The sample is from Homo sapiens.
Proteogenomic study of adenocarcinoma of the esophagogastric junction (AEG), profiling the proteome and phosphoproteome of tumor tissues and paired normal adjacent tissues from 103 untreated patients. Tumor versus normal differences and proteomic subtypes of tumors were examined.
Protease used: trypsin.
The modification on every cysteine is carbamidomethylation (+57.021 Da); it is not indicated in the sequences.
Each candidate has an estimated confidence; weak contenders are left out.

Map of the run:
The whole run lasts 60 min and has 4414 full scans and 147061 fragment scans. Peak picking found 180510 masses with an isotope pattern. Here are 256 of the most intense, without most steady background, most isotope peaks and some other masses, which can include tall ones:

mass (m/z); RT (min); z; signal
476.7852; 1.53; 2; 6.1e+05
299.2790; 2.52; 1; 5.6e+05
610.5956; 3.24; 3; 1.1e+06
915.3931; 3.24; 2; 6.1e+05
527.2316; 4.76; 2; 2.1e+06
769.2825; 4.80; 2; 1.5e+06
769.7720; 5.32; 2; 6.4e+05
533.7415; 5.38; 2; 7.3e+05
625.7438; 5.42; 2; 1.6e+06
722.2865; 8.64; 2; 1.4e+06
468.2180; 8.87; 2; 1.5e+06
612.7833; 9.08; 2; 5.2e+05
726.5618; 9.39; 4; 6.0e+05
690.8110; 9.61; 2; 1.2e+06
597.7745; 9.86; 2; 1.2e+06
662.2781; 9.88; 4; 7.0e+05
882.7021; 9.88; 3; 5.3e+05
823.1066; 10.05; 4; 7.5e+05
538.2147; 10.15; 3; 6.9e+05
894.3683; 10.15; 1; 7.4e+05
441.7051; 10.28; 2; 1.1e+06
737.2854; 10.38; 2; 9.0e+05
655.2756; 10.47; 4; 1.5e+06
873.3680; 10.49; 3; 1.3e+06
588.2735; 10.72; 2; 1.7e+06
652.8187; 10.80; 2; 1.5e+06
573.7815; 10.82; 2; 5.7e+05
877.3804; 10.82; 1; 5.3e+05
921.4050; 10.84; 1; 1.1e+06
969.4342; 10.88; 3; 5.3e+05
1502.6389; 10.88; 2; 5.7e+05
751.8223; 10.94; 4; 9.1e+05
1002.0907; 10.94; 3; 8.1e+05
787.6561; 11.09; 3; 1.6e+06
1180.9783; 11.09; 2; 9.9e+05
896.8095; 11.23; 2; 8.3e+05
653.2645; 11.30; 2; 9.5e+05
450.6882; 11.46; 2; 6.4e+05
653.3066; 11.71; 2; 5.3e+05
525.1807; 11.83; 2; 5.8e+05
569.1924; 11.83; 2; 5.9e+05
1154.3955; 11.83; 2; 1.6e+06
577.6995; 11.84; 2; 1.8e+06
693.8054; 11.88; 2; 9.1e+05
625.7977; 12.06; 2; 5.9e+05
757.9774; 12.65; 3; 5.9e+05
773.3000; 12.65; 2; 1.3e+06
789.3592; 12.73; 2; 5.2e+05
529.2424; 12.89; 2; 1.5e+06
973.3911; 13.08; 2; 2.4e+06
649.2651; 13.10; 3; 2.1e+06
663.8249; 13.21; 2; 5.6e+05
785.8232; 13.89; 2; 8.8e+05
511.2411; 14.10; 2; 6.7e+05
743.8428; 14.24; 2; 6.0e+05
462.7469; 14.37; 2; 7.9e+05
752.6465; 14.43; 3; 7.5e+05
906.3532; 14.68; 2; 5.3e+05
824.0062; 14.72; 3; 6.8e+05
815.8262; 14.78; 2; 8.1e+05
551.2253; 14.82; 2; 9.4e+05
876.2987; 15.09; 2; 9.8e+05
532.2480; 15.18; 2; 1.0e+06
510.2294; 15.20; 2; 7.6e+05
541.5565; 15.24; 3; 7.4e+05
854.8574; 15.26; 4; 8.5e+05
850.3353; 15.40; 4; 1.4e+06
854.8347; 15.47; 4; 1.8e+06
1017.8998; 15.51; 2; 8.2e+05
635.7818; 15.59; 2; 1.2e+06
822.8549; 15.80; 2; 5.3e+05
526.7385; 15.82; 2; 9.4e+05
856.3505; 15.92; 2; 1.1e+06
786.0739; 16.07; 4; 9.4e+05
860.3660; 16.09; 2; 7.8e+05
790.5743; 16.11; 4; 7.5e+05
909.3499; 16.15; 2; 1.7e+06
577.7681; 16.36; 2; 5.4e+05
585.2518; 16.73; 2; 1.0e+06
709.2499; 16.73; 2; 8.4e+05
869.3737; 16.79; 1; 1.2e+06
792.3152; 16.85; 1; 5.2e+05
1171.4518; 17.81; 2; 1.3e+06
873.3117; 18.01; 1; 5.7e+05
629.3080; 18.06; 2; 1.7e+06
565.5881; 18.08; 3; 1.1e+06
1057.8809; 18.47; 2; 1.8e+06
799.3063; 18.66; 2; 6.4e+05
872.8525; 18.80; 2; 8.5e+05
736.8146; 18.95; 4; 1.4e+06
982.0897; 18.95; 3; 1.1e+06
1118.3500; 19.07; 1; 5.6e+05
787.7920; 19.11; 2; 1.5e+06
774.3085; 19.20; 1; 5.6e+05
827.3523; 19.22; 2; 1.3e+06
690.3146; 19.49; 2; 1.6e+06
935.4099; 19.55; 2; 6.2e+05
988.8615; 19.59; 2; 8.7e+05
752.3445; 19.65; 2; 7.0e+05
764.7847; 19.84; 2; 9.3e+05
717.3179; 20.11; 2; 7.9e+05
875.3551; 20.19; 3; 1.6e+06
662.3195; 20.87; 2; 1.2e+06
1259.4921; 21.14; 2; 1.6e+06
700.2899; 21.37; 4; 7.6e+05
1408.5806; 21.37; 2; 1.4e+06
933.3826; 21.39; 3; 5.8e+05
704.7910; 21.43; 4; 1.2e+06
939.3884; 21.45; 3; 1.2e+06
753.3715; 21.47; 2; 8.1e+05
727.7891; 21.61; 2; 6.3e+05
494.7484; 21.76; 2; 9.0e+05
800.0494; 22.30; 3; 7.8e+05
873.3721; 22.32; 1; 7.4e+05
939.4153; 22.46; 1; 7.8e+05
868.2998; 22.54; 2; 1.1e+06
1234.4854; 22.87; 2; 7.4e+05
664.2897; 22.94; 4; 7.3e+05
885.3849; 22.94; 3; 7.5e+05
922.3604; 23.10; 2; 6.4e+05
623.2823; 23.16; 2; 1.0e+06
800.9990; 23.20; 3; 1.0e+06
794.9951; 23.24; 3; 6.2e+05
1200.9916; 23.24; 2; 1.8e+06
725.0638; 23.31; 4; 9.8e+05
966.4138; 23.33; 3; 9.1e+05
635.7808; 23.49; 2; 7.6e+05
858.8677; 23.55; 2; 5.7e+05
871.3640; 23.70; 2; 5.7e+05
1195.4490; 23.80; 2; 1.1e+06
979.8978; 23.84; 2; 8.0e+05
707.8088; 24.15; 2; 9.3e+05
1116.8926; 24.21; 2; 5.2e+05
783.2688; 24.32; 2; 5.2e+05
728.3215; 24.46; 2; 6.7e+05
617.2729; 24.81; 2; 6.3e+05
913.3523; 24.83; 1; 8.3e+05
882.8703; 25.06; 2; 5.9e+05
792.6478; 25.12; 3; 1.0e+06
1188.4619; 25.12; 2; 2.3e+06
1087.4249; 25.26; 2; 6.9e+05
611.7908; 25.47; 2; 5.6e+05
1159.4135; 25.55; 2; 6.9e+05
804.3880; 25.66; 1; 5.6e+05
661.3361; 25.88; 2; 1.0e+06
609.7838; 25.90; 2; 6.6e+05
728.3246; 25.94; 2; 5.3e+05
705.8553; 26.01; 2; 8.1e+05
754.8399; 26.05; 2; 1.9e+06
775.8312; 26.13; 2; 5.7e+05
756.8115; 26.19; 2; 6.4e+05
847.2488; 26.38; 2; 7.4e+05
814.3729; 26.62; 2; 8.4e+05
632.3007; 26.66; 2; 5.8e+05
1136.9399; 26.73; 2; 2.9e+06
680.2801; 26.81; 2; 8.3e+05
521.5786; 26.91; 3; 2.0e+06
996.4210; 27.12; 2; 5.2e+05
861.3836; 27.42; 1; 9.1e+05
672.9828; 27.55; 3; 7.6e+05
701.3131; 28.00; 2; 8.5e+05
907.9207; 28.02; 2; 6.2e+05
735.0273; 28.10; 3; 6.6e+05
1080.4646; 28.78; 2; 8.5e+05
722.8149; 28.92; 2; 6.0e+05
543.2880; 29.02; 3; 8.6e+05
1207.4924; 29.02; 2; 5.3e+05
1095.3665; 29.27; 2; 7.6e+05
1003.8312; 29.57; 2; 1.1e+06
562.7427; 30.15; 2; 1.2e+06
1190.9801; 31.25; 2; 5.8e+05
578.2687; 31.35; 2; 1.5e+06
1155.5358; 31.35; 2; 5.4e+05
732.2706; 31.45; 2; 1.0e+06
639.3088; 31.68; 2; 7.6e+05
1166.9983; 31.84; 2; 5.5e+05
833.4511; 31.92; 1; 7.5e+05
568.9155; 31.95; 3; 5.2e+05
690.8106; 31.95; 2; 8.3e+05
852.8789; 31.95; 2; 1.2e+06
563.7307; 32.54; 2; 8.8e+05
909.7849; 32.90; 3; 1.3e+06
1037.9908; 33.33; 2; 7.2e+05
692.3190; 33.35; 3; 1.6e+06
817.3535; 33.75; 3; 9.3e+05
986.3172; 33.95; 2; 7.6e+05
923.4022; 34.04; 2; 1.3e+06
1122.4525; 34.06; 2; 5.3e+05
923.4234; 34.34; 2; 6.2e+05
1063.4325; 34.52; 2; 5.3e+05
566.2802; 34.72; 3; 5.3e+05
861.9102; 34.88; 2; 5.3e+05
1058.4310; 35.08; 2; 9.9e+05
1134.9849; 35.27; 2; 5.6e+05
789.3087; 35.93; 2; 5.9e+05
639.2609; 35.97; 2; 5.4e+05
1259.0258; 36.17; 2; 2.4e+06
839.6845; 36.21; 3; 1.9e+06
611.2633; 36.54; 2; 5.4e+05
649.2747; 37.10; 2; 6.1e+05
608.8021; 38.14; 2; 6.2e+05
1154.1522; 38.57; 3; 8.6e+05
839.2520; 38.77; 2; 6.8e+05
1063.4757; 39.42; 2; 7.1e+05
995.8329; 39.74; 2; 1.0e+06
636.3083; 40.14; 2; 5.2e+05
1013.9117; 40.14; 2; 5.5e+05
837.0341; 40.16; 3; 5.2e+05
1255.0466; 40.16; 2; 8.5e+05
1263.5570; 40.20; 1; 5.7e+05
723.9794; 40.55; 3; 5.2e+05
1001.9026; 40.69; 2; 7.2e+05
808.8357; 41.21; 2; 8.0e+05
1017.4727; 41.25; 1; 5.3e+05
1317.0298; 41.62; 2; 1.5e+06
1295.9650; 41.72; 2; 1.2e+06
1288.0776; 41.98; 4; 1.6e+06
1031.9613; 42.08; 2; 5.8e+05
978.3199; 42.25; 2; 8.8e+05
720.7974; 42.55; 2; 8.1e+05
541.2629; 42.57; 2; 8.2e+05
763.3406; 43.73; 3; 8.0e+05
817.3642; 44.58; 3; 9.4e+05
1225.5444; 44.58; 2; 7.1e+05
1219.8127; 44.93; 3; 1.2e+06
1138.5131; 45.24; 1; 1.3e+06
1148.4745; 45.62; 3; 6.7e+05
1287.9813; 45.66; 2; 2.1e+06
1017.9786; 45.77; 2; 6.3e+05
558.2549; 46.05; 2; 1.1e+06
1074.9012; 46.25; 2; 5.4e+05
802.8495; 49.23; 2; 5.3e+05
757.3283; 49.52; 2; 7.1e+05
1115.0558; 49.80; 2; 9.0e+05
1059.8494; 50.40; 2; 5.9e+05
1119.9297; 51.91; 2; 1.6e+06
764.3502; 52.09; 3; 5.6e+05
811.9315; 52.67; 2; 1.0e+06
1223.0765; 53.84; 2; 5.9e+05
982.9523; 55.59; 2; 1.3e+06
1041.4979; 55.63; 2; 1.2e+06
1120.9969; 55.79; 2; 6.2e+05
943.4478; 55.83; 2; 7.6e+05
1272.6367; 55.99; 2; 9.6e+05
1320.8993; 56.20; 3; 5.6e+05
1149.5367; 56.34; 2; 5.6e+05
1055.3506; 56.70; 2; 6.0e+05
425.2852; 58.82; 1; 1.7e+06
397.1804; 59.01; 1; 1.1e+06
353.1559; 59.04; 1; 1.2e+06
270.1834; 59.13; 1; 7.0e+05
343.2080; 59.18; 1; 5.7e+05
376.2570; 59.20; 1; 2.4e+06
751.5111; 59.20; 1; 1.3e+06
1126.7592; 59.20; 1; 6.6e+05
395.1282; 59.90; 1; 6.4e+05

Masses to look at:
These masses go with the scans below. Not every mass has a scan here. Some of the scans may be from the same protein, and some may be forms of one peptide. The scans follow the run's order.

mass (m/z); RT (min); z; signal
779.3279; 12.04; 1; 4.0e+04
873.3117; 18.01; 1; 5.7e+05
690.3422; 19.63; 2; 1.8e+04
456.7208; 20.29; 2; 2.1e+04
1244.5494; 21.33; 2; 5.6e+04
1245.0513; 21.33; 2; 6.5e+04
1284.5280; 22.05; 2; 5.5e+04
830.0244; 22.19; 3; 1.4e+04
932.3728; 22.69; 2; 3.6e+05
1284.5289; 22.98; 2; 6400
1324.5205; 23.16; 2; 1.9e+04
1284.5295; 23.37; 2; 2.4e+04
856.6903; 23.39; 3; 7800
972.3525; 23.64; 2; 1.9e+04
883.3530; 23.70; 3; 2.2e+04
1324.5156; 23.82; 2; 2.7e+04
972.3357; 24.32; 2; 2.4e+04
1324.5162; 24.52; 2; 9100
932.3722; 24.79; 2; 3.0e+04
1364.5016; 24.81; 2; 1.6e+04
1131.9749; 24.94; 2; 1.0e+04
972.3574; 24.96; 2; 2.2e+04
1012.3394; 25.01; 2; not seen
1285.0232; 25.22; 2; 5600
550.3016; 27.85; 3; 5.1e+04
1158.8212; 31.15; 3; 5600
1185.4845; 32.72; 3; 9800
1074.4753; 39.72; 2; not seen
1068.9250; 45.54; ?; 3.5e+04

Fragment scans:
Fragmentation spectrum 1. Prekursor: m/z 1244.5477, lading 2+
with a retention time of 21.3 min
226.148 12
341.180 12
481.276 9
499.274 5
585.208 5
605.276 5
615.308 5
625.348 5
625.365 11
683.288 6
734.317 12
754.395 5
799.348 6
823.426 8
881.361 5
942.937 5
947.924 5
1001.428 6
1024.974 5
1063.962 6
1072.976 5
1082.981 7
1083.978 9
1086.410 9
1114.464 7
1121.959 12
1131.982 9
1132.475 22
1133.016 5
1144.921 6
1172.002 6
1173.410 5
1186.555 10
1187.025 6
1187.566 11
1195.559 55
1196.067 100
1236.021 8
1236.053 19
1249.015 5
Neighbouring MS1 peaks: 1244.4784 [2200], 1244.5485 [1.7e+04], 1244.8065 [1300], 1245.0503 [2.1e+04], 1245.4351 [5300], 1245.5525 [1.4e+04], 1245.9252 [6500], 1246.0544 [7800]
Candidate sequences: {"KPDGVKES(+79.97)TESSNTTIEDEDVK": "35%", "KPDGVKESTES(+79.97)SNTTIEDEDVK": "15%", "KPDGVKESTESS(+79.97)NTTIEDEDVK": "15%", "KPDGVKESTESSNT(+79.97)TIEDEDVK": "5%"}
Positional isomers that this scan does not fully resolve.
Fragment matches, taking the likeliest candidate: y5 = 605.28 | y6 = 734.32 | y20++ = 1131.98 | b3 = 341.18 | b6 = 625.37 | b20++ = 1121.96 | y20-H3PO4++ = 1082.98 | b8-H3PO4 = 823.43 | b20-H3PO4++ = 1072.98 | parent-H3PO4++ = 1195.56 | y20++ M+1 = 1132.48 | parent-H3PO4++ M+1 = 1196.07

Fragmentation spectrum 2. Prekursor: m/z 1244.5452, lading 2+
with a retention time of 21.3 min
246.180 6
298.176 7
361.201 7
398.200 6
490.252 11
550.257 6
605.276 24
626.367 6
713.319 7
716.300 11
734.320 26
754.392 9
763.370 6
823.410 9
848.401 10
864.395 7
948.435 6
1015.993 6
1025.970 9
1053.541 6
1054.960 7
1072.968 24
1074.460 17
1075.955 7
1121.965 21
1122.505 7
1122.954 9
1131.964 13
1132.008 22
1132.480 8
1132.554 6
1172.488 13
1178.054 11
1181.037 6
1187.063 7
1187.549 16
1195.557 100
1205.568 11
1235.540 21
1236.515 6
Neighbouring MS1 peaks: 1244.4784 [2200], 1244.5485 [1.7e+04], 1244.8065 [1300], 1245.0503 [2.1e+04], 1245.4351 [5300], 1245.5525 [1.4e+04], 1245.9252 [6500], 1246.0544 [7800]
Candidate sequences: {"KPDGVKESTES(+79.97)SNTTIEDEDVK": "25%", "KPDGVKESTESS(+79.97)NTTIEDEDVK": "25%", "KPDGVKES(+79.97)TESSNTTIEDEDVK": "20%", "KPDGVKESTESSNT(+79.97)TIEDEDVK": "10%"}
Positional isomers that this scan does not fully resolve.
Fragment matches, taking the likeliest candidate: y2 = 246.18 | y3 = 361.20 | y4 = 490.25 | y5 = 605.28 | y6 = 734.32 | y8 = 948.44 | y19++ = 1074.46 | y20++ = 1131.96 | b4 = 398.20 | b7 = 754.39 | b20++ = 1121.97 | y6-H2O = 716.30 | y20-H2O++ = 1122.95 | b10-H2O = 1053.54 | b20-H3PO4++ = 1072.97 | b21-H3PO4++ = 1122.51 | parent-H3PO4++ = 1195.56 | parent-H2O++ = 1235.54

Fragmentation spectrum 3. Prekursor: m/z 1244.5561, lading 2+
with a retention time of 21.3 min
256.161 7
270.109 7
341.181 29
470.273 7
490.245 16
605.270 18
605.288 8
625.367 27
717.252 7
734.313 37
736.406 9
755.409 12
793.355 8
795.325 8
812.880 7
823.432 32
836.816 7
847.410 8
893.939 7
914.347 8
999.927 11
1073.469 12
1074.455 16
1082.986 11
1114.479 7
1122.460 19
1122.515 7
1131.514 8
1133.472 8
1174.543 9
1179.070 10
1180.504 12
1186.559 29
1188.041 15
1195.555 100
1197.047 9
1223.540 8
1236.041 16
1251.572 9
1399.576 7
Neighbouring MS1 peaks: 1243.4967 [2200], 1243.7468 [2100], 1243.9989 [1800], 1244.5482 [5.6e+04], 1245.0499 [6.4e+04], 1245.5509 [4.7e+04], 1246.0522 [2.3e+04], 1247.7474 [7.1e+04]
Candidate sequences: {"KPDGVKES(+79.97)TESSNTTIEDEDVK": "55%", "KPDGVKESTES(+79.97)SNTTIEDEDVK": "10%", "KPDGVKESTESS(+79.97)NTTIEDEDVK": "10%", "KPDGVKEST(+79.97)ESSNTTIEDEDVK": "5%"}
Positional isomers that this scan does not fully resolve.
Fragment matches, taking the likeliest candidate: y4 = 490.25 | y5 = 605.27 | y6 = 734.31 | y7 = 847.41 | y19++ = 1074.46 | y21++ = 1180.50 | b3 = 341.18 | b6 = 625.37 | b18++ = 999.93 | y20-H3PO4++ = 1082.99 | y21-H3PO4++ = 1131.51 | b7-H2O = 736.41 | b8-H3PO4 = 823.43 | b10-H2O = 1133.47 | b21-H3PO4++ = 1122.52 | parent-H3PO4++ = 1195.56 | parent-NH3++ = 1236.04 | int(PDG) = 270.11

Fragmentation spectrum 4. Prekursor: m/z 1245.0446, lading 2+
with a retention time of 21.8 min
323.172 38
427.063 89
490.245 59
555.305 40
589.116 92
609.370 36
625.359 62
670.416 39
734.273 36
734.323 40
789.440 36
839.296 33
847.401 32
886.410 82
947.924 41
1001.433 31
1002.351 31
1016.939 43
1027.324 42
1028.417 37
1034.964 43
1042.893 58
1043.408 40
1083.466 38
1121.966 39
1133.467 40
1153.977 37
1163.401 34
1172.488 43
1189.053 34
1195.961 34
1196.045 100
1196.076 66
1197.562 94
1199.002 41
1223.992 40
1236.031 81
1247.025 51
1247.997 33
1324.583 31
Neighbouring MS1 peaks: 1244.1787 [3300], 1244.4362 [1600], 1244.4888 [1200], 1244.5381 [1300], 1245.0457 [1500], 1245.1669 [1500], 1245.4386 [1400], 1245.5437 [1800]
Candidate sequences: {"KPDGVKES(+79.97)TESSNTTIEDEDVK via the M+1 peak": "20%", "KPDGVKESTES(+79.97)SNTTIEDEDVK via the M+1 peak": "15%", "KPDGVKESTESS(+79.97)NTTIEDEDVK via the M+1 peak": "10%", "KPDGVKEST(+79.97)ESSNTTIEDEDVK via the M+1 peak": "5%"}
Positional isomers that this scan does not fully resolve.
Fragment matches, taking the likeliest candidate: y4 = 490.25 | y6 = 734.32 | y7 = 847.40 | b6 = 625.36 | b20++ = 1121.97 | b3-H2O = 323.17 | b10-H2O = 1133.47 | parent-NH3++ = 1236.03

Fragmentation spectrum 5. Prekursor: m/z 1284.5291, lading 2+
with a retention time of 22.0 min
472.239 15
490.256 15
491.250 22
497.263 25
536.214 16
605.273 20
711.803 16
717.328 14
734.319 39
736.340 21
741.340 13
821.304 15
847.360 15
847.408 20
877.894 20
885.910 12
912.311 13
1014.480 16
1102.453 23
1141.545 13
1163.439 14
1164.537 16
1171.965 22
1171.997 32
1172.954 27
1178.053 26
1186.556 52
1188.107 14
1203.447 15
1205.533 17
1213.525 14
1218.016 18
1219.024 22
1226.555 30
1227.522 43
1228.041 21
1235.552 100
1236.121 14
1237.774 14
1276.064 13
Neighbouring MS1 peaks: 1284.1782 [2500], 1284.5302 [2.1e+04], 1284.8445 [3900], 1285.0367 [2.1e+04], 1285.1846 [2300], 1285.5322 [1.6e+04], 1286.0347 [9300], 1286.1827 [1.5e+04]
Candidate sequences: {"KPDGVKES(+79.97)TES(+79.97)SNTTIEDEDVK": "15%", "KPDGVKES(+79.97)TESS(+79.97)NTTIEDEDVK": "15%", "KPDGVKESTES(+79.97)S(+79.97)NTTIEDEDVK": "15%", "KPDGVKEST(+79.97)ESS(+79.97)NTTIEDEDVK": "5%"}
Positional isomers that this scan does not fully resolve.
Fragment matches, taking the likeliest candidate: y4 = 490.26 | y5 = 605.27 | y6 = 734.32 | y7 = 847.41 | y20++ = 1171.97 | b5 = 497.26 | y4-H2O = 472.24 | y20-NH3++ = 1163.44 | parent-H3PO4++ = 1235.55

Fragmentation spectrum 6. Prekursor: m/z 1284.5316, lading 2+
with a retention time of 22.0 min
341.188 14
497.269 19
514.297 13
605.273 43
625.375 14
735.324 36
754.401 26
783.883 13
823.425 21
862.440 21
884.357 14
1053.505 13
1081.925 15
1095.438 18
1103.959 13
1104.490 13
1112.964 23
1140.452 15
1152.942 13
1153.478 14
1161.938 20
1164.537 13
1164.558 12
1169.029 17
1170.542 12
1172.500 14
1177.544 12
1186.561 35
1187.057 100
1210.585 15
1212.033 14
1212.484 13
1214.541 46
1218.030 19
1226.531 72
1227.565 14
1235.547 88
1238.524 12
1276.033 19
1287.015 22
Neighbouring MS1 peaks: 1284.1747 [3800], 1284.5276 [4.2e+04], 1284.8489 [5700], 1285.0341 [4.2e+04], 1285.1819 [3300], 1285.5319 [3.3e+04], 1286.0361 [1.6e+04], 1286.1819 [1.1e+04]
Candidate sequences: {"KPDGVKES(+79.97)TESSNTT(+79.97)IEDEDVK": "25%", "KPDGVKES(+79.97)TESS(+79.97)NTTIEDEDVK": "15%", "KPDGVKES(+79.97)TESSNT(+79.97)TIEDEDVK": "15%", "KPDGVKES(+79.97)TES(+79.97)SNTTIEDEDVK": "5%"}
Positional isomers that this scan does not fully resolve.
Fragment matches, taking the likeliest candidate: y5 = 605.27 | b3 = 341.19 | b5 = 497.27 | b6 = 625.38 | b7 = 754.40 | b11 = 1238.52 | b20++ = 1161.94 | b8-H3PO4 = 823.43 | b10-H3PO4 = 1053.51 | b12-H3PO4 = 1227.57 | b19-H2O++ = 1095.44 | b20-H3PO4++ = 1112.96 | b20-H2O++ = 1152.94 | parent-H3PO4++ = 1235.55 | parent-NH3++ = 1276.03

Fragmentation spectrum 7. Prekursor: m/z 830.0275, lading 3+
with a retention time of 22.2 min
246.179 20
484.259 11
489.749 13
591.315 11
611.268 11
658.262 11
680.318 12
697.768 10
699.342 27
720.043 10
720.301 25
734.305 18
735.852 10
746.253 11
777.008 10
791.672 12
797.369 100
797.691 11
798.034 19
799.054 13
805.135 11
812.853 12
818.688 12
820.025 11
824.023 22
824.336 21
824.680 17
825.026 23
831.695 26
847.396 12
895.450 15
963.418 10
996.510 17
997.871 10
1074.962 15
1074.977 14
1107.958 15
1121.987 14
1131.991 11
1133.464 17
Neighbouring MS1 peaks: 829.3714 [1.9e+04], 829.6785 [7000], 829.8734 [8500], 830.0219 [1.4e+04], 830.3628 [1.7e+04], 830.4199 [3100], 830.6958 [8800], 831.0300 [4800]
Candidate sequences: {"KPDGVKESTES(+79.97)SNTTIEDEDVK": "15%", "KPDGVKESTESS(+79.97)NTTIEDEDVK": "15%", "KPDGVKES(+79.97)TESSNTTIEDEDVK": "10%", "KPDGVKESTESSNT(+79.97)TIEDEDVK": "10%"}
Positional isomers that this scan does not fully resolve.
Fragment matches, taking the likeliest candidate: y2 = 246.18 | y7 = 847.40 | y14++ = 824.34 | y20++ = 1131.99 | b13++ = 720.30 | b20++ = 1121.99 | b15-NH3++ = 812.85 | parent-H3PO4+++ = 797.37 | parent-H2O+++ = 824.02

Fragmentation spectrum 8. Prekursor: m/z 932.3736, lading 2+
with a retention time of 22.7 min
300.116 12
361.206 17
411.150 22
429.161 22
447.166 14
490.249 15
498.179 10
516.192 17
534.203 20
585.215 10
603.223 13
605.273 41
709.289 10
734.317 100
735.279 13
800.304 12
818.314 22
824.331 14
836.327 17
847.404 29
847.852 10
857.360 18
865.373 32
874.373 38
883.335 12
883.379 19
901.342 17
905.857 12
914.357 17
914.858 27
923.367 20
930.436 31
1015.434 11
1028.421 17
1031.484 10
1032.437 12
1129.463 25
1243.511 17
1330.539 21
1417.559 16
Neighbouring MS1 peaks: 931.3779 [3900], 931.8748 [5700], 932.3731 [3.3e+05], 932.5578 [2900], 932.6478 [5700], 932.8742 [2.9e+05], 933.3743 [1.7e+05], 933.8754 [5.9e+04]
Candidate sequences: {"ESTESSNTT(+79.97)IEDEDVK": "98%"}
Fragment matches: y3 = 361.21 | y4 = 490.25 | y5 = 605.27 | y6 = 734.32 | y7 = 847.40 | y8 = 1028.42 | y9 = 1129.46 | y10 = 1243.51 | y11 = 1330.54 | y12 = 1417.56 | y12++ = 709.29 | y14++ = 824.33 | b4 = 447.17 | b5 = 534.20 | b7 = 735.28 | b8 = 836.33 | y8-H3PO4 = 930.44 | y9-H3PO4 = 1031.48 | b3-H2O = 300.12 | b4-H2O = 429.16 | b5-H2O = 516.19 | b6-H2O = 603.22 | b8-H2O = 818.31 | b10-H3PO4 = 1032.44 | parent-H3PO4++ = 883.38 | parent-H2O++ = 923.37

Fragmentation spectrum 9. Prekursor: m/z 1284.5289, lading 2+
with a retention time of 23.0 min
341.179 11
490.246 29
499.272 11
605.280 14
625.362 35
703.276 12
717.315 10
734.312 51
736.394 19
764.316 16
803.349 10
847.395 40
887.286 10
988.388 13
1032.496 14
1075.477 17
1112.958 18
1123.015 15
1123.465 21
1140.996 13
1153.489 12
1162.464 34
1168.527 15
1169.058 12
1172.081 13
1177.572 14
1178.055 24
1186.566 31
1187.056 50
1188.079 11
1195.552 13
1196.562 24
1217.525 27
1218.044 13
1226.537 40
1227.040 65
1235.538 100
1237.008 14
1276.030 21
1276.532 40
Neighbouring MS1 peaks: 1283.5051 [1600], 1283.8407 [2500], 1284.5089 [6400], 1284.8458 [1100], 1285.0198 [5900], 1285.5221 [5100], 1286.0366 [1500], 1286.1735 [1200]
Candidate sequences: {"KPDGVKES(+79.97)TES(+79.97)SNTTIEDEDVK": "20%", "KPDGVKESTES(+79.97)S(+79.97)NTTIEDEDVK": "15%", "KPDGVKES(+79.97)TESS(+79.97)NTTIEDEDVK": "15%", "KPDGVKEST(+79.97)ESS(+79.97)NTTIEDEDVK": "5%"}
Positional isomers that this scan does not fully resolve.
Fragment matches, taking the likeliest candidate: y4 = 490.25 | y6 = 734.31 | y7 = 847.40 | b3 = 341.18 | b6 = 625.36 | b7-H2O = 736.39 | b20-H3PO4++ = 1112.96 | parent-H3PO4++ = 1235.54

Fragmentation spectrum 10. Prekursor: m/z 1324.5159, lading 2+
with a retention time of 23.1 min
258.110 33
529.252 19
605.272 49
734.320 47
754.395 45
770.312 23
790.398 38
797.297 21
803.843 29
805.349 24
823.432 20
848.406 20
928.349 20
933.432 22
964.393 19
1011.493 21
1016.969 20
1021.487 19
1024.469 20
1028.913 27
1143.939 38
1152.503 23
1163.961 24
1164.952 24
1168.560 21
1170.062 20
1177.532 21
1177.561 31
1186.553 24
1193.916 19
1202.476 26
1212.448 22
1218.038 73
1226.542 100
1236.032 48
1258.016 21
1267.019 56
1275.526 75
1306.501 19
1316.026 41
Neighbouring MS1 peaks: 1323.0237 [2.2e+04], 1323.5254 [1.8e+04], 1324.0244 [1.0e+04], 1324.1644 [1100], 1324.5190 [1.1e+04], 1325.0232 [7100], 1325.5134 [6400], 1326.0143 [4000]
Candidate sequences: unassigned

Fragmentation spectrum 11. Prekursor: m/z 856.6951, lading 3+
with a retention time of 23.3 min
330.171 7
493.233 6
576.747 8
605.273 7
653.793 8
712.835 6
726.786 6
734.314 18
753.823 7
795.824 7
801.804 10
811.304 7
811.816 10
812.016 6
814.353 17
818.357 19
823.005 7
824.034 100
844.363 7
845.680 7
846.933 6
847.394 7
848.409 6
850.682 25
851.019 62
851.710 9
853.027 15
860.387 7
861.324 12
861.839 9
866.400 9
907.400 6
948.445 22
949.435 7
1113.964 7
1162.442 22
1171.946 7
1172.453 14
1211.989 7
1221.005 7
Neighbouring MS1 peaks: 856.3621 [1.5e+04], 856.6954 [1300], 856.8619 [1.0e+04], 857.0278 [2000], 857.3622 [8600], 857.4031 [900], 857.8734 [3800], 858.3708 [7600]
Candidate sequences: {"KPDGVKESTES(+79.97)S(+79.97)NTTIEDEDVK": "15%", "KPDGVKES(+79.97)TESS(+79.97)NTTIEDEDVK": "10%", "KPDGVKES(+79.97)TES(+79.97)SNTTIEDEDVK": "10%", "KPDGVKEST(+79.97)ESS(+79.97)NTTIEDEDVK": "5%"}
Positional isomers that this scan does not fully resolve.
Fragment matches, taking the likeliest candidate: y5 = 605.27 | y6 = 734.31 | y7 = 847.39 | y8 = 948.45 | y20++ = 1171.95 | b15++ = 861.32 | b14-H2O++ = 801.80 | parent-H3PO4+++ = 824.03 | parent-H2O+++ = 850.68 | parent-NH3+++ = 851.02 | y20++ M+1 = 1172.45

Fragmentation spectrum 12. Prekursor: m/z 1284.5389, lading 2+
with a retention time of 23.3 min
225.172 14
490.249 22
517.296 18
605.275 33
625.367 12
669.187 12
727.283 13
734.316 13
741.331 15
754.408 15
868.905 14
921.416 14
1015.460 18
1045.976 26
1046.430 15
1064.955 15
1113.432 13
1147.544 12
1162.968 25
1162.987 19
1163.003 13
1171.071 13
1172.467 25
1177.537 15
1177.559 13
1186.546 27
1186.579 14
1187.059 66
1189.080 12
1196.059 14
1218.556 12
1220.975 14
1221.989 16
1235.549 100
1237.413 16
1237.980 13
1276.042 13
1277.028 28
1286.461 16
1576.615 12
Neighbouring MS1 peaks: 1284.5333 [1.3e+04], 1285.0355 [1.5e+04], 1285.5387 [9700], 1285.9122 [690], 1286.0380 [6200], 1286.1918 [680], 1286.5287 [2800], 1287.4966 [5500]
Candidate sequences: {"KPDGVKES(+79.97)TESS(+79.97)NTTIEDEDVK": "10%", "KPDGVKES(+79.97)TES(+79.97)SNTTIEDEDVK": "10%", "KPDGVKESTES(+79.97)S(+79.97)NTTIEDEDVK": "10%", "KPDGVKES(+79.97)TESSNT(+79.97)TIEDEDVK": "5%"}
Positional isomers that this scan does not fully resolve.
Fragment matches, taking the likeliest candidate: y4 = 490.25 | y5 = 605.28 | y6 = 734.32 | b6 = 625.37 | b7 = 754.41 | b8 = 921.42 | y20-H2O++ = 1162.97 | parent-H3PO4++ = 1235.55

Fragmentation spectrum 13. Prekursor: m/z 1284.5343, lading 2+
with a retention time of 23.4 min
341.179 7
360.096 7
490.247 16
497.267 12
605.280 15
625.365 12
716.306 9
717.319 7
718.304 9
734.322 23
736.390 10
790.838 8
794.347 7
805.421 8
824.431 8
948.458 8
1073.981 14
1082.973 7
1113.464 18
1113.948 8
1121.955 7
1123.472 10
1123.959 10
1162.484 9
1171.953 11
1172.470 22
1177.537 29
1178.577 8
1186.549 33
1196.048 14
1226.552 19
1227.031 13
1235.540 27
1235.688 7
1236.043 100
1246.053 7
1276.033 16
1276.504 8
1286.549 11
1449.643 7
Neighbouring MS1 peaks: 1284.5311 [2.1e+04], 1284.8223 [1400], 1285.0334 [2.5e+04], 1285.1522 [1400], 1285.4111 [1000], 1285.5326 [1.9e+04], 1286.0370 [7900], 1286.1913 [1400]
Candidate sequences: {"KPDGVKES(+79.97)TESS(+79.97)NTTIEDEDVK": "15%", "KPDGVKES(+79.97)TES(+79.97)SNTTIEDEDVK": "15%", "KPDGVKESTES(+79.97)S(+79.97)NTTIEDEDVK": "15%", "KPDGVKES(+79.97)TESSNT(+79.97)TIEDEDVK": "5%"}
Positional isomers that this scan does not fully resolve.
Fragment matches, taking the likeliest candidate: y4 = 490.25 | y5 = 605.28 | y6 = 734.32 | y8 = 948.46 | y20++ = 1171.95 | b3 = 341.18 | b5 = 497.27 | b6 = 625.37 | y6-H2O = 716.31 | b7-H2O = 736.39 | b21-H3PO4++ = 1162.48 | parent-H3PO4++ = 1235.54 | parent-NH3++ = 1276.03

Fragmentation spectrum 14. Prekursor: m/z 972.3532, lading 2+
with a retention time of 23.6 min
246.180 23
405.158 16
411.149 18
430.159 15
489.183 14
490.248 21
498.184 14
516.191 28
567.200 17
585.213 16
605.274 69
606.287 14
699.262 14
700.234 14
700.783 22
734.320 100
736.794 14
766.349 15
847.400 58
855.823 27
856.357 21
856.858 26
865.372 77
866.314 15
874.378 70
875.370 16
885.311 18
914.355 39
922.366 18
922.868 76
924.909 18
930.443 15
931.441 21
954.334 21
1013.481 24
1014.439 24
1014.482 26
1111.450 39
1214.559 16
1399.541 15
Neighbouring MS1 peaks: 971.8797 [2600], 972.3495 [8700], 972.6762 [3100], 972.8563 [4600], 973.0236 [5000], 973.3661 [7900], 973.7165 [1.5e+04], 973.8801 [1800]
Candidate sequences: {"ESTES(+79.97)S(+79.97)NTTIEDEDVK": "25%", "ESTES(+79.97)SNT(+79.97)TIEDEDVK": "15%", "ESTES(+79.97)SNTT(+79.97)IEDEDVK": "15%", "ESTESS(+79.97)NTT(+79.97)IEDEDVK": "5%"}
Positional isomers that this scan does not fully resolve.
Fragment matches, taking the likeliest candidate: y2 = 246.18 | y4 = 490.25 | y5 = 605.27 | y6 = 734.32 | y7 = 847.40 | y8-H2O = 930.44 | b5-H3PO4 = 516.19

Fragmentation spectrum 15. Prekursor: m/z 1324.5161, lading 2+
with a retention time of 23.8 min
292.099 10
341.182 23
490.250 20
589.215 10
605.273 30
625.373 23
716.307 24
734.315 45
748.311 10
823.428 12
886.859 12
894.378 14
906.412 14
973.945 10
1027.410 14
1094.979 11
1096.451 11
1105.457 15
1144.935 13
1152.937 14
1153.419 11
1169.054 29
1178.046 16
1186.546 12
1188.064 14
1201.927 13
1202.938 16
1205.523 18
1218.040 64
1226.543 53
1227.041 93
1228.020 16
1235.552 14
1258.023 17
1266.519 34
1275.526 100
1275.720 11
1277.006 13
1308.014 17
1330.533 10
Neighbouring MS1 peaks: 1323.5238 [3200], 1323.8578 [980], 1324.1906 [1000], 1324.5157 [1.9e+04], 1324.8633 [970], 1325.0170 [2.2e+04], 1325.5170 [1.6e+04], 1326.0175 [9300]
Candidate sequences: {"KPDGVKES(+79.97)TES(+79.97)S(+79.97)NTTIEDEDVK": "25%", "KPDGVKES(+79.97)TES(+79.97)SNT(+79.97)TIEDEDVK": "15%", "KPDGVKES(+79.97)T(+79.97)ESS(+79.97)NTTIEDEDVK": "10%", "KPDGVKES(+79.97)T(+79.97)ESSNT(+79.97)TIEDEDVK": "10%"}
Positional isomers that this scan does not fully resolve.
Fragment matches, taking the likeliest candidate: y4 = 490.25 | y5 = 605.27 | y6 = 734.32 | y11 = 1330.53 | b3 = 341.18 | b6 = 625.37 | b20++ = 1201.93 | y6-H2O = 716.31 | y17-H3PO4++ = 1027.41 | y19-H3PO4++ = 1105.46 | y20-H2O++ = 1202.94 | b8-H3PO4 = 823.43 | b20-H3PO4++ = 1152.94 | parent-H3PO4++ = 1275.53

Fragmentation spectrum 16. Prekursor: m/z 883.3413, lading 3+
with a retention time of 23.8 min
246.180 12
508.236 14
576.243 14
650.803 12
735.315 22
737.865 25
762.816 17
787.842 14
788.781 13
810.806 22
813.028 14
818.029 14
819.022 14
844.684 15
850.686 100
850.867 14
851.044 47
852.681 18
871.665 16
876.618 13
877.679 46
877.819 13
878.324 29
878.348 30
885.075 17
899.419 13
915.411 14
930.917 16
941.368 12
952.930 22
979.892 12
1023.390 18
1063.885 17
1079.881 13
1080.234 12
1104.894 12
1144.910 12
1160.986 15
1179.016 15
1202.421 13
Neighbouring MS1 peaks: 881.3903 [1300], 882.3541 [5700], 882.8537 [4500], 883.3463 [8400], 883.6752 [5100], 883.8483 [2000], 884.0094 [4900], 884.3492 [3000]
Candidate sequences: unknown

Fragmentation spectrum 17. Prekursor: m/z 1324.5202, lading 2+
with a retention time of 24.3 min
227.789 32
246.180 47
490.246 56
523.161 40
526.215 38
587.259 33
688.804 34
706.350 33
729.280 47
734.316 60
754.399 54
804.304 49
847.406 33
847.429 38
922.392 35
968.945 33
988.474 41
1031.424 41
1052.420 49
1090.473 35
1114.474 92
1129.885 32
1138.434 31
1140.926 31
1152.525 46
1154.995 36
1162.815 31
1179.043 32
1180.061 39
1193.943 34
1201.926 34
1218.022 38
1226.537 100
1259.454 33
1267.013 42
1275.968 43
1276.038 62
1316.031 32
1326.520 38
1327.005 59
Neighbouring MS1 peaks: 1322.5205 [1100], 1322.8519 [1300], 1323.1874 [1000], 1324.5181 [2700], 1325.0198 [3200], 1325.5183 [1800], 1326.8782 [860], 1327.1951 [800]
Candidate sequences: {"KPDGVKES(+79.97)TES(+79.97)S(+79.97)NTTIEDEDVK": "10%", "KPDGVKEST(+79.97)ES(+79.97)S(+79.97)NTTIEDEDVK": "5%", "KPDGVKESTES(+79.97)S(+79.97)NT(+79.97)TIEDEDVK": "5%", "KPDGVKESTES(+79.97)S(+79.97)NTT(+79.97)IEDEDVK": "5%"}
Positional isomers that this scan does not fully resolve.
Fragment matches, taking the likeliest candidate: y2 = 246.18 | y4 = 490.25 | y6 = 734.32 | y7 = 847.41 | b7 = 754.40 | b20++ = 1201.93 | y5-H2O = 587.26

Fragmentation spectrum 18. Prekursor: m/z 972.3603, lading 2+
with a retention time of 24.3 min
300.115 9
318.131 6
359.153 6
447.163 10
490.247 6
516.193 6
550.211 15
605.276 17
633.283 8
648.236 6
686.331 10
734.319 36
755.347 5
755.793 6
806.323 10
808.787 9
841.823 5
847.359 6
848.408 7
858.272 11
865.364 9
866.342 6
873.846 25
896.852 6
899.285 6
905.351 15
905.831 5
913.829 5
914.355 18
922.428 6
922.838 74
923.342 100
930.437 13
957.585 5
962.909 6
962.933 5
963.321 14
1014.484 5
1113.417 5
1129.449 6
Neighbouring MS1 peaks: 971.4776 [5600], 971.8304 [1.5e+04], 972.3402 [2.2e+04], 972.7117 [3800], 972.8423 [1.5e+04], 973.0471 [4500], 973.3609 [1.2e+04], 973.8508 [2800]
Candidate sequences: {"ESTES(+79.97)SNTT(+79.97)IEDEDVK": "40%", "ESTESS(+79.97)NTT(+79.97)IEDEDVK": "30%", "ESTES(+79.97)SNT(+79.97)TIEDEDVK": "10%", "ESTESS(+79.97)NT(+79.97)TIEDEDVK": "5%"}
Positional isomers that this scan does not fully resolve.
Fragment matches, taking the likeliest candidate: y4 = 490.25 | y5 = 605.28 | y6 = 734.32 | y9 = 1129.45 | b3 = 318.13 | b4 = 447.16 | y8-H3PO4 = 930.44 | b3-H2O = 300.12 | b5-H3PO4 = 516.19

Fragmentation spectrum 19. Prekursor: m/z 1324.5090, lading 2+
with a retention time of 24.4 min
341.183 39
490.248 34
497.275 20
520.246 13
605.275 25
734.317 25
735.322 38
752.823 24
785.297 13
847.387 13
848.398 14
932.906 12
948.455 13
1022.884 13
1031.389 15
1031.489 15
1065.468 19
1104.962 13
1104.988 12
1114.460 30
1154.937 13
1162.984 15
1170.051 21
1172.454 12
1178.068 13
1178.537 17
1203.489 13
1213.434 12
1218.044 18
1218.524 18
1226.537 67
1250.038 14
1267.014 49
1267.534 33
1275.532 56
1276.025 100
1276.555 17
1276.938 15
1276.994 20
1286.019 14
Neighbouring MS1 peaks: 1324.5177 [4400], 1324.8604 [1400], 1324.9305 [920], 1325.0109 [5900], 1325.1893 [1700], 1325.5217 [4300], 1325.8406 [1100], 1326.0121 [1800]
Candidate sequences: {"KPDGVKES(+79.97)TES(+79.97)SNT(+79.97)TIEDEDVK": "15%", "KPDGVKES(+79.97)TES(+79.97)S(+79.97)NTTIEDEDVK": "10%", "KPDGVKES(+79.97)T(+79.97)ESSNT(+79.97)TIEDEDVK": "10%", "KPDGVKESTES(+79.97)S(+79.97)NT(+79.97)TIEDEDVK": "10%"}
Positional isomers that this scan does not fully resolve.
Fragment matches, taking the likeliest candidate: y4 = 490.25 | y5 = 605.28 | y6 = 734.32 | y8 = 948.46 | b3 = 341.18 | b5 = 497.28 | y9-H3PO4 = 1031.49 | parent-H3PO4++ = 1275.53 | parent-H3PO4++ M+1 = 1276.03

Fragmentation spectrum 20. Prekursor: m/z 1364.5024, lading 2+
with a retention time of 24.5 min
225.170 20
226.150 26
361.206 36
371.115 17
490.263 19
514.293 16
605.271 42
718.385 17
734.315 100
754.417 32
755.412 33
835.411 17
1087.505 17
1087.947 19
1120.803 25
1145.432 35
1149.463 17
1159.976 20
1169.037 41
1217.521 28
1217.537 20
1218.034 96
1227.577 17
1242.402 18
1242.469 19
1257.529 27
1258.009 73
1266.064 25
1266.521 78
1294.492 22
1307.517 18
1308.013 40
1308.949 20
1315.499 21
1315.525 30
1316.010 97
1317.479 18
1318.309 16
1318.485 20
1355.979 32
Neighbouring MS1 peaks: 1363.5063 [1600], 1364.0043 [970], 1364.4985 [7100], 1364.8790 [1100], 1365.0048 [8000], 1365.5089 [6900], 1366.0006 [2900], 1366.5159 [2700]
Candidate sequences: {"KPDGVKES(+79.97)TES(+79.97)S(+79.97)NT(+79.97)TIEDEDVK": "15%", "KPDGVKES(+79.97)TES(+79.97)S(+79.97)NTT(+79.97)IEDEDVK": "10%", "KPDGVKEST(+79.97)ES(+79.97)S(+79.97)NT(+79.97)TIEDEDVK": "5%", "KPDGVKES(+79.97)T(+79.97)ESS(+79.97)NT(+79.97)TIEDEDVK": "5%"}
Positional isomers that this scan does not fully resolve.
Fragment matches, taking the likeliest candidate: y3 = 361.21 | y5 = 605.27 | y6 = 734.32 | b2 = 226.15 | b11 = 1318.49 | parent-H3PO4++ = 1315.50 | parent-NH3++ = 1355.98

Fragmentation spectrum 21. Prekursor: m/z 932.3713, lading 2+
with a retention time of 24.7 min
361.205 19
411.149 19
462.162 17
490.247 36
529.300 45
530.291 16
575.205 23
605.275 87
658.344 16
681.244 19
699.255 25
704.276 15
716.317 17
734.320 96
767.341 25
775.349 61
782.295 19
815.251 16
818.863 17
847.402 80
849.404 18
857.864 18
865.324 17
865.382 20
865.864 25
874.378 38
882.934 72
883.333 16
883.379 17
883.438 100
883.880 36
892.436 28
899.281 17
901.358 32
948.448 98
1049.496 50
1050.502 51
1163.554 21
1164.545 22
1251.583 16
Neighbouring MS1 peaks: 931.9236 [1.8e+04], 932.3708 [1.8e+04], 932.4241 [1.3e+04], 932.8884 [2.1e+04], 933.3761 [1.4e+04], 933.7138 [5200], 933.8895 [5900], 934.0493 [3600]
Same precursor as scan 8, but 2 min later. A modification may sit on another residue here, which would move the fragments between the two sites. Recurring here: that scan's y3, y4, y5, y6 and y7.
Candidate sequences: {"ESTES(+79.97)SNTTIEDEDVK": "75%", "EST(+79.97)ESSNTTIEDEDVK": "10%", "ESTESS(+79.97)NTTIEDEDVK": "10%"}
Positional isomers that this scan does not fully resolve.
Fragment matches, taking the likeliest candidate: y3 = 361.21 | y4 = 490.25 | y5 = 605.28 | y6 = 734.32 | y7 = 847.40 | y8 = 948.45 | y9 = 1049.50 | y10 = 1163.55 | b7 = 815.25 | y6-H2O = 716.32 | y14-H3PO4++ = 775.35 | y15-H3PO4++ = 818.86 | b8-NH3 = 899.28 | parent-H3PO4++ = 883.38 | parent-H3PO4++ M+1 = 883.88 | y9 M+1 = 1050.50

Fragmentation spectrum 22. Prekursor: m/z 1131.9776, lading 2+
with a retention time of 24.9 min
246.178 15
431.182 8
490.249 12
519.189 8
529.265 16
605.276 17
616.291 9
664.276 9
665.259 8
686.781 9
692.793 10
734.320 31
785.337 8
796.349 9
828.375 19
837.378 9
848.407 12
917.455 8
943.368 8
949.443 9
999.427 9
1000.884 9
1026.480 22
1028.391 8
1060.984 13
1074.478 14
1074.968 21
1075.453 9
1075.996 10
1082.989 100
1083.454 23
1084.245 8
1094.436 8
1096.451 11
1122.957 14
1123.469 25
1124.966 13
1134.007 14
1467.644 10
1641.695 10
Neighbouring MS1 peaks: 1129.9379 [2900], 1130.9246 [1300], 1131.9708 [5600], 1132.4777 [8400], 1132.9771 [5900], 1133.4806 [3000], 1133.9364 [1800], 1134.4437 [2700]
Candidate sequences: {"DGVKESTESS(+79.97)NTTIEDEDVK": "25%", "DGVKESTES(+79.97)SNTTIEDEDVK": "25%", "DGVKEST(+79.97)ESSNTTIEDEDVK": "15%", "DGVKESTESSNT(+79.97)TIEDEDVK": "15%"}
Positional isomers that this scan does not fully resolve.
Fragment matches, taking the likeliest candidate: y2 = 246.18 | y4 = 490.25 | y5 = 605.28 | y6 = 734.32 | y19++ = 1074.48 | b5 = 529.27 | b6 = 616.29 | b8-H2O = 828.38 | b17-NH3++ = 943.37 | b18-NH3++ = 1000.88 | parent-H3PO4++ = 1082.99 | parent-H2O++ = 1122.96 | parent-NH3++ = 1123.47

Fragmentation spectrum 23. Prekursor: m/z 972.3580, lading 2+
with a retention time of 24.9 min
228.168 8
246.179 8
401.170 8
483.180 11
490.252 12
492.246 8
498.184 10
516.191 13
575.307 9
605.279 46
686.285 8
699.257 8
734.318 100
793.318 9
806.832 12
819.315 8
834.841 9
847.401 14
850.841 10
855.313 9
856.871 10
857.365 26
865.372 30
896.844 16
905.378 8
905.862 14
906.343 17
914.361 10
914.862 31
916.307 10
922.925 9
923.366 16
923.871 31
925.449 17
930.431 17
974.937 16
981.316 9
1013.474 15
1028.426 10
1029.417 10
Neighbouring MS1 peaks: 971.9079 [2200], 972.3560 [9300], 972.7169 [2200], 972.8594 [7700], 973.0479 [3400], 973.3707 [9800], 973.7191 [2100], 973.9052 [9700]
Candidate sequences: {"ES(+79.97)TESSNTT(+79.97)IEDEDVK": "15%", "ESTES(+79.97)SNTT(+79.97)IEDEDVK": "15%", "ESTES(+79.97)S(+79.97)NTTIEDEDVK": "10%", "ES(+79.97)TESS(+79.97)NTTIEDEDVK": "10%"}
Positional isomers that this scan does not fully resolve.
Fragment matches, taking the likeliest candidate: y2 = 246.18 | y4 = 490.25 | y5 = 605.28 | y6 = 734.32 | y7 = 847.40 | y8 = 1028.43 | b8 = 916.31 | y8-H3PO4 = 930.43 | b5-H3PO4 = 516.19 | parent-H3PO4++ = 923.37 | parent-H3PO4++ M+1 = 923.87

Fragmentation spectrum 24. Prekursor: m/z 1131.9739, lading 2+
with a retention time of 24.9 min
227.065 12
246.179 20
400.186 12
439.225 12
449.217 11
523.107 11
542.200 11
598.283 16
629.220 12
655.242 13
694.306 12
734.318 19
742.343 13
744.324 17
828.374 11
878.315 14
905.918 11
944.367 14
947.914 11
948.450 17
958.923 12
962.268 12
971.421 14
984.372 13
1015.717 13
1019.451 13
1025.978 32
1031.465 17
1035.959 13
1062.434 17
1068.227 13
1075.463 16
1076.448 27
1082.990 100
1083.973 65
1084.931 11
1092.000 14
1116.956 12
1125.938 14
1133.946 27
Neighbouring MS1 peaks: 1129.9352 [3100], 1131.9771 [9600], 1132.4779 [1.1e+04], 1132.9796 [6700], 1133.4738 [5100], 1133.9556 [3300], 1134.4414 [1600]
Candidate sequences: {"DGVKES(+79.97)TESSNTTIEDEDVK": "40%", "DGVKESTESS(+79.97)NTTIEDEDVK": "15%", "DGVKESTES(+79.97)SNTTIEDEDVK": "15%", "DGVKEST(+79.97)ESSNTTIEDEDVK": "5%"}
Positional isomers that this scan does not fully resolve.
Fragment matches, taking the likeliest candidate: y2 = 246.18 | y6 = 734.32 | y8 = 948.45 | b6-H3PO4 = 598.28 | b8-H3PO4 = 828.37 | b10-NH3++ = 542.20 | parent-H3PO4++ = 1082.99

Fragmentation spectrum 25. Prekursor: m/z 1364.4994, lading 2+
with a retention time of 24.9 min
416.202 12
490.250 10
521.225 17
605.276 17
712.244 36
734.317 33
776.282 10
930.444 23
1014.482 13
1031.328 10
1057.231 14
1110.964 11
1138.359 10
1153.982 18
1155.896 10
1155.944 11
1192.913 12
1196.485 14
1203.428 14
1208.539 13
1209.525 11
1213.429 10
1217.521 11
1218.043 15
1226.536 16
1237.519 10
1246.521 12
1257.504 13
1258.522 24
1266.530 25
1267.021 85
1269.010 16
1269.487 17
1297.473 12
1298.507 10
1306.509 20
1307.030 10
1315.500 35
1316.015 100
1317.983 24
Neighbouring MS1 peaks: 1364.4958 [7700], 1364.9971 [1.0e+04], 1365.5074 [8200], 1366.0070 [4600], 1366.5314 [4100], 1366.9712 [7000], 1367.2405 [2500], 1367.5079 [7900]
Candidate sequences: no confident match

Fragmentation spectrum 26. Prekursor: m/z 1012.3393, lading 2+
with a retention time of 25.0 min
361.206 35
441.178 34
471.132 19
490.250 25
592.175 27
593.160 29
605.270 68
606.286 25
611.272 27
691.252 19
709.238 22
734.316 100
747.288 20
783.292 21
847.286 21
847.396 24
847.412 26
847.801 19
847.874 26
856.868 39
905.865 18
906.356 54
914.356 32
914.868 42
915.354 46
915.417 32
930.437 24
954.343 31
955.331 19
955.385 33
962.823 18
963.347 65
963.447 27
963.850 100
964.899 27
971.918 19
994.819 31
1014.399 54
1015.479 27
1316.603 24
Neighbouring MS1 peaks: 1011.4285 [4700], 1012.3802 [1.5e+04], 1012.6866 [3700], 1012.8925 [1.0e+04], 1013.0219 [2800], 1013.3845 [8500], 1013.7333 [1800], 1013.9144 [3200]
Candidate sequences: {"ESTES(+79.97)S(+79.97)NTT(+79.97)IEDEDVK": "20%", "ES(+79.97)TES(+79.97)SNTT(+79.97)IEDEDVK": "15%", "EST(+79.97)ESS(+79.97)NTT(+79.97)IEDEDVK": "10%", "EST(+79.97)ES(+79.97)SNTT(+79.97)IEDEDVK": "10%"}
Positional isomers that this scan does not fully resolve.
Fragment matches, taking the likeliest candidate: y3 = 361.21 | y4 = 490.25 | y5 = 605.27 | y6 = 734.32 | y7 = 847.41 | y8-H3PO4 = 930.44 | parent-H3PO4++ = 963.35 | parent-H3PO4++ M+1 = 963.85

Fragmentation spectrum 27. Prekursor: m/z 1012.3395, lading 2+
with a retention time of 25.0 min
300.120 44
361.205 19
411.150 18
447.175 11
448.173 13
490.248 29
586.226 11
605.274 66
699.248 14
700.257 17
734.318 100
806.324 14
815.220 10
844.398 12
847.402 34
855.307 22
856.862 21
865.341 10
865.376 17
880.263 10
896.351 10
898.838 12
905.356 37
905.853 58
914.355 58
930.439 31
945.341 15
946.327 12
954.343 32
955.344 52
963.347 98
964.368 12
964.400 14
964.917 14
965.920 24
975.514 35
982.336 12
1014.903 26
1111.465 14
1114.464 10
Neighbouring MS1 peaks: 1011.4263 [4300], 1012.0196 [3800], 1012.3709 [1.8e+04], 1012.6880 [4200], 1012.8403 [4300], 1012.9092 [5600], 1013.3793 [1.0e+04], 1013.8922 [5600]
Candidate sequences: {"ESTES(+79.97)S(+79.97)NTT(+79.97)IEDEDVK": "35%", "ESTES(+79.97)SNT(+79.97)T(+79.97)IEDEDVK": "25%", "ESTESS(+79.97)NT(+79.97)T(+79.97)IEDEDVK": "10%", "ESTES(+79.97)S(+79.97)NT(+79.97)TIEDEDVK": "10%"}
Positional isomers that this scan does not fully resolve.
Fragment matches, taking the likeliest candidate: y3 = 361.21 | y4 = 490.25 | y5 = 605.27 | y6 = 734.32 | y7 = 847.40 | b4 = 447.18 | y8-H3PO4 = 930.44 | y14-H3PO4++ = 855.31 | b3-H2O = 300.12 | parent-H3PO4++ = 963.35

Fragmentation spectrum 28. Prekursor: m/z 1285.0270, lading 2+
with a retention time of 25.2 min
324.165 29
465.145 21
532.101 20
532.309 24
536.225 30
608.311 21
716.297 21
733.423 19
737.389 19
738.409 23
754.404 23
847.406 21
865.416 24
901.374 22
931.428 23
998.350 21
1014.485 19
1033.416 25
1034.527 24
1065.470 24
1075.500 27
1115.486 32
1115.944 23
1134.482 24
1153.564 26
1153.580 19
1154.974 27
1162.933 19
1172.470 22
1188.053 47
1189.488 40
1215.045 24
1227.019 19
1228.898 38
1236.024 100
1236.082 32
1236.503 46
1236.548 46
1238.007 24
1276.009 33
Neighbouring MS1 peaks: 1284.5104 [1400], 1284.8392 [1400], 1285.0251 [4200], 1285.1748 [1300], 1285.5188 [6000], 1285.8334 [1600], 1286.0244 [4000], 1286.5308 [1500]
Candidate sequences: unidentified

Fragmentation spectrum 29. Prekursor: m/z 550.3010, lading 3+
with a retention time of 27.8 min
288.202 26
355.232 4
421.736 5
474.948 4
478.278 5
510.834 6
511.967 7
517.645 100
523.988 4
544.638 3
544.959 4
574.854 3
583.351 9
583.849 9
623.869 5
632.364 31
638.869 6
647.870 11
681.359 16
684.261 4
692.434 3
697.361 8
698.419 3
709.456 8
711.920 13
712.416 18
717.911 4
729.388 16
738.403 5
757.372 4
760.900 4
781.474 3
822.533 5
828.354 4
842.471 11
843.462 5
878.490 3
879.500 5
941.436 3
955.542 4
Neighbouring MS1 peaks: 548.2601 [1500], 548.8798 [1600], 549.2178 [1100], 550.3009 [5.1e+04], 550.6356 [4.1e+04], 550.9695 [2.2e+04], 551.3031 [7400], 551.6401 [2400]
Candidate sequences: no confident match

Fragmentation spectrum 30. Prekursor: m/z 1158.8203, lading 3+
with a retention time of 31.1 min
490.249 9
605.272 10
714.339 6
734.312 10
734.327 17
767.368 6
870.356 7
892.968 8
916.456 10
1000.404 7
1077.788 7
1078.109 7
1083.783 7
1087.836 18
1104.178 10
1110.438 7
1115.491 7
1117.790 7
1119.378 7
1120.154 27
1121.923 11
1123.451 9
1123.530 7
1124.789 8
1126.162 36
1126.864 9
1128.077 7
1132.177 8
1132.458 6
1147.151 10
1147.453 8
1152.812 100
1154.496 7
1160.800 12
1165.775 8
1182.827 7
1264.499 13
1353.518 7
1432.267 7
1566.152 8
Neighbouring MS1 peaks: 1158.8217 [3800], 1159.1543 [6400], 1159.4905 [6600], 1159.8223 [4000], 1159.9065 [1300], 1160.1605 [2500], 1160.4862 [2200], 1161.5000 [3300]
Candidate sequences: unknown

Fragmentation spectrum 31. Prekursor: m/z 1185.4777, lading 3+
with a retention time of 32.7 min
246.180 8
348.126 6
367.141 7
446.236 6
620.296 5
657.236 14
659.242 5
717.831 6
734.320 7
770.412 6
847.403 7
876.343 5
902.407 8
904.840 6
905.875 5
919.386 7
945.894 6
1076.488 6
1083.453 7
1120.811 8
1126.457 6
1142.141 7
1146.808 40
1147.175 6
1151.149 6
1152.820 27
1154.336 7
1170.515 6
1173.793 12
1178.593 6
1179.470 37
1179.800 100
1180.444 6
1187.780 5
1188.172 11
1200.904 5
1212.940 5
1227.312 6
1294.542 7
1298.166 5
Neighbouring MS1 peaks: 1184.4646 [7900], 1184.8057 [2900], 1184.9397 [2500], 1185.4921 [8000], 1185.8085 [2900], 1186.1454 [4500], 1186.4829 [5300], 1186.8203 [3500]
Candidate sequences: unassigned

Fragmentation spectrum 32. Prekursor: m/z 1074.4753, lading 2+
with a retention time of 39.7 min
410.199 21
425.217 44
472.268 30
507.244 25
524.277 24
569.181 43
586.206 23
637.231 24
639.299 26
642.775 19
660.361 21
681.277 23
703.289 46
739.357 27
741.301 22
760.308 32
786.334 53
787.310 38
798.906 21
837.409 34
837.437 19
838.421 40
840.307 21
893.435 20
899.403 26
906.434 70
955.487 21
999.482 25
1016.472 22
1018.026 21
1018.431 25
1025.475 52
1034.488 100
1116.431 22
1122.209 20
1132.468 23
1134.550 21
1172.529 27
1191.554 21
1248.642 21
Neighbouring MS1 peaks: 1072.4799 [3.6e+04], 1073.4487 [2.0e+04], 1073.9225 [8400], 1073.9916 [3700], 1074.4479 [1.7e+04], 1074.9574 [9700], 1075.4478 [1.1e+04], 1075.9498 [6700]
Candidate sequences: {"LSSGEDNTLVQS(+79.97)PTDVYSR": "90%"}
Fragment matches: y3 = 425.22 | y4 = 524.28 | y5 = 639.30 | y7 = 837.41 | y9 = 1132.47 | b7 = 703.29 | b10 = 1016.47 | y8-H3PO4 = 906.43 | y9-H3PO4 = 1034.49 | b8-H2O = 786.33 | b8-NH3 = 787.31 | b9-H2O = 899.40 | b10-NH3 = 999.48 | parent-H3PO4++ = 1025.48

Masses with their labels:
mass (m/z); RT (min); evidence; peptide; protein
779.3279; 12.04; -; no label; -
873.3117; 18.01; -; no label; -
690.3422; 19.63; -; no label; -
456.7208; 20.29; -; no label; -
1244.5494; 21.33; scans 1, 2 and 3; KPDGVKES(+79.97)TESSNTTIEDEDVK (site uncertain); CAMK2D
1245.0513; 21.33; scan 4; KPDGVKES(+79.97)TESSNTTIEDEDVK via the M+1 peak (only a guess); CAMK2D, if the peptide is right
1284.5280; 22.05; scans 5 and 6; KPDGVKES(+79.97)TESSNTT(+79.97)IEDEDVK (only a guess); CAMK2D, if the peptide is right
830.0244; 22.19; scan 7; KPDGVKESTES(+79.97)SNTTIEDEDVK (only a guess); CAMK2D, if the peptide is right
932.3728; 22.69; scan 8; ESTESSNTT(+79.97)IEDEDVK; CAMK2D
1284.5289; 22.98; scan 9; KPDGVKES(+79.97)TES(+79.97)SNTTIEDEDVK (only a guess); CAMK2D, if the peptide is right
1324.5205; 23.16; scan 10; no label; -
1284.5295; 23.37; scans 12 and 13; KPDGVKES(+79.97)TESS(+79.97)NTTIEDEDVK (only a guess); CAMK2D, if the peptide is right
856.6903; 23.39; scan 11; KPDGVKESTES(+79.97)S(+79.97)NTTIEDEDVK (only a guess); CAMK2D, if the peptide is right
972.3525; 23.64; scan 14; ESTES(+79.97)S(+79.97)NTTIEDEDVK (only a guess); CAMK2D, if the peptide is right
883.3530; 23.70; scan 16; no label; -
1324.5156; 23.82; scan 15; KPDGVKES(+79.97)TES(+79.97)S(+79.97)NTTIEDEDVK (only a guess); CAMK2D, if the peptide is right
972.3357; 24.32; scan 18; ESTES(+79.97)SNTT(+79.97)IEDEDVK (site uncertain); CAMK2D
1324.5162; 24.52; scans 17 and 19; KPDGVKES(+79.97)TES(+79.97)SNT(+79.97)TIEDEDVK (only a guess); CAMK2D, if the peptide is right
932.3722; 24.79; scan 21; ESTES(+79.97)SNTTIEDEDVK (site uncertain); CAMK2D
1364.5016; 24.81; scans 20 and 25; KPDGVKES(+79.97)TES(+79.97)S(+79.97)NT(+79.97)TIEDEDVK (only a guess); CAMK2D, if the peptide is right
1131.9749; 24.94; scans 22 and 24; DGVKES(+79.97)TESSNTTIEDEDVK (only a guess); CAMK2D, if the peptide is right
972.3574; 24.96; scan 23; ES(+79.97)TESSNTT(+79.97)IEDEDVK (only a guess); CAMK2D, if the peptide is right
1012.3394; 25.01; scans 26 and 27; ESTES(+79.97)S(+79.97)NTT(+79.97)IEDEDVK (only a guess); CAMK2D, if the peptide is right
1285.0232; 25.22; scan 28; no label; -
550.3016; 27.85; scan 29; no label; -
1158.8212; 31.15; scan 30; no label; -
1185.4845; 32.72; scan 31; no label; -
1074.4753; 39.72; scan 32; LSSGEDNTLVQS(+79.97)PTDVYSR; CEP112
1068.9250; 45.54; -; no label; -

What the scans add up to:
- Scans 3, 8, 18 and 21: 2 peptides of Calcium/calmodulin-dependent protein kinase type II subunit delta (CAMK2D, Q13557). These scans cover residues 323-344 of its 499 residues. Scans 1, 2, 4, 5, 6, 7, 9, 11, 12, 13, 14, 15, 17, 19, 20, 22, 23, 24, 26 and 27 may belong here too.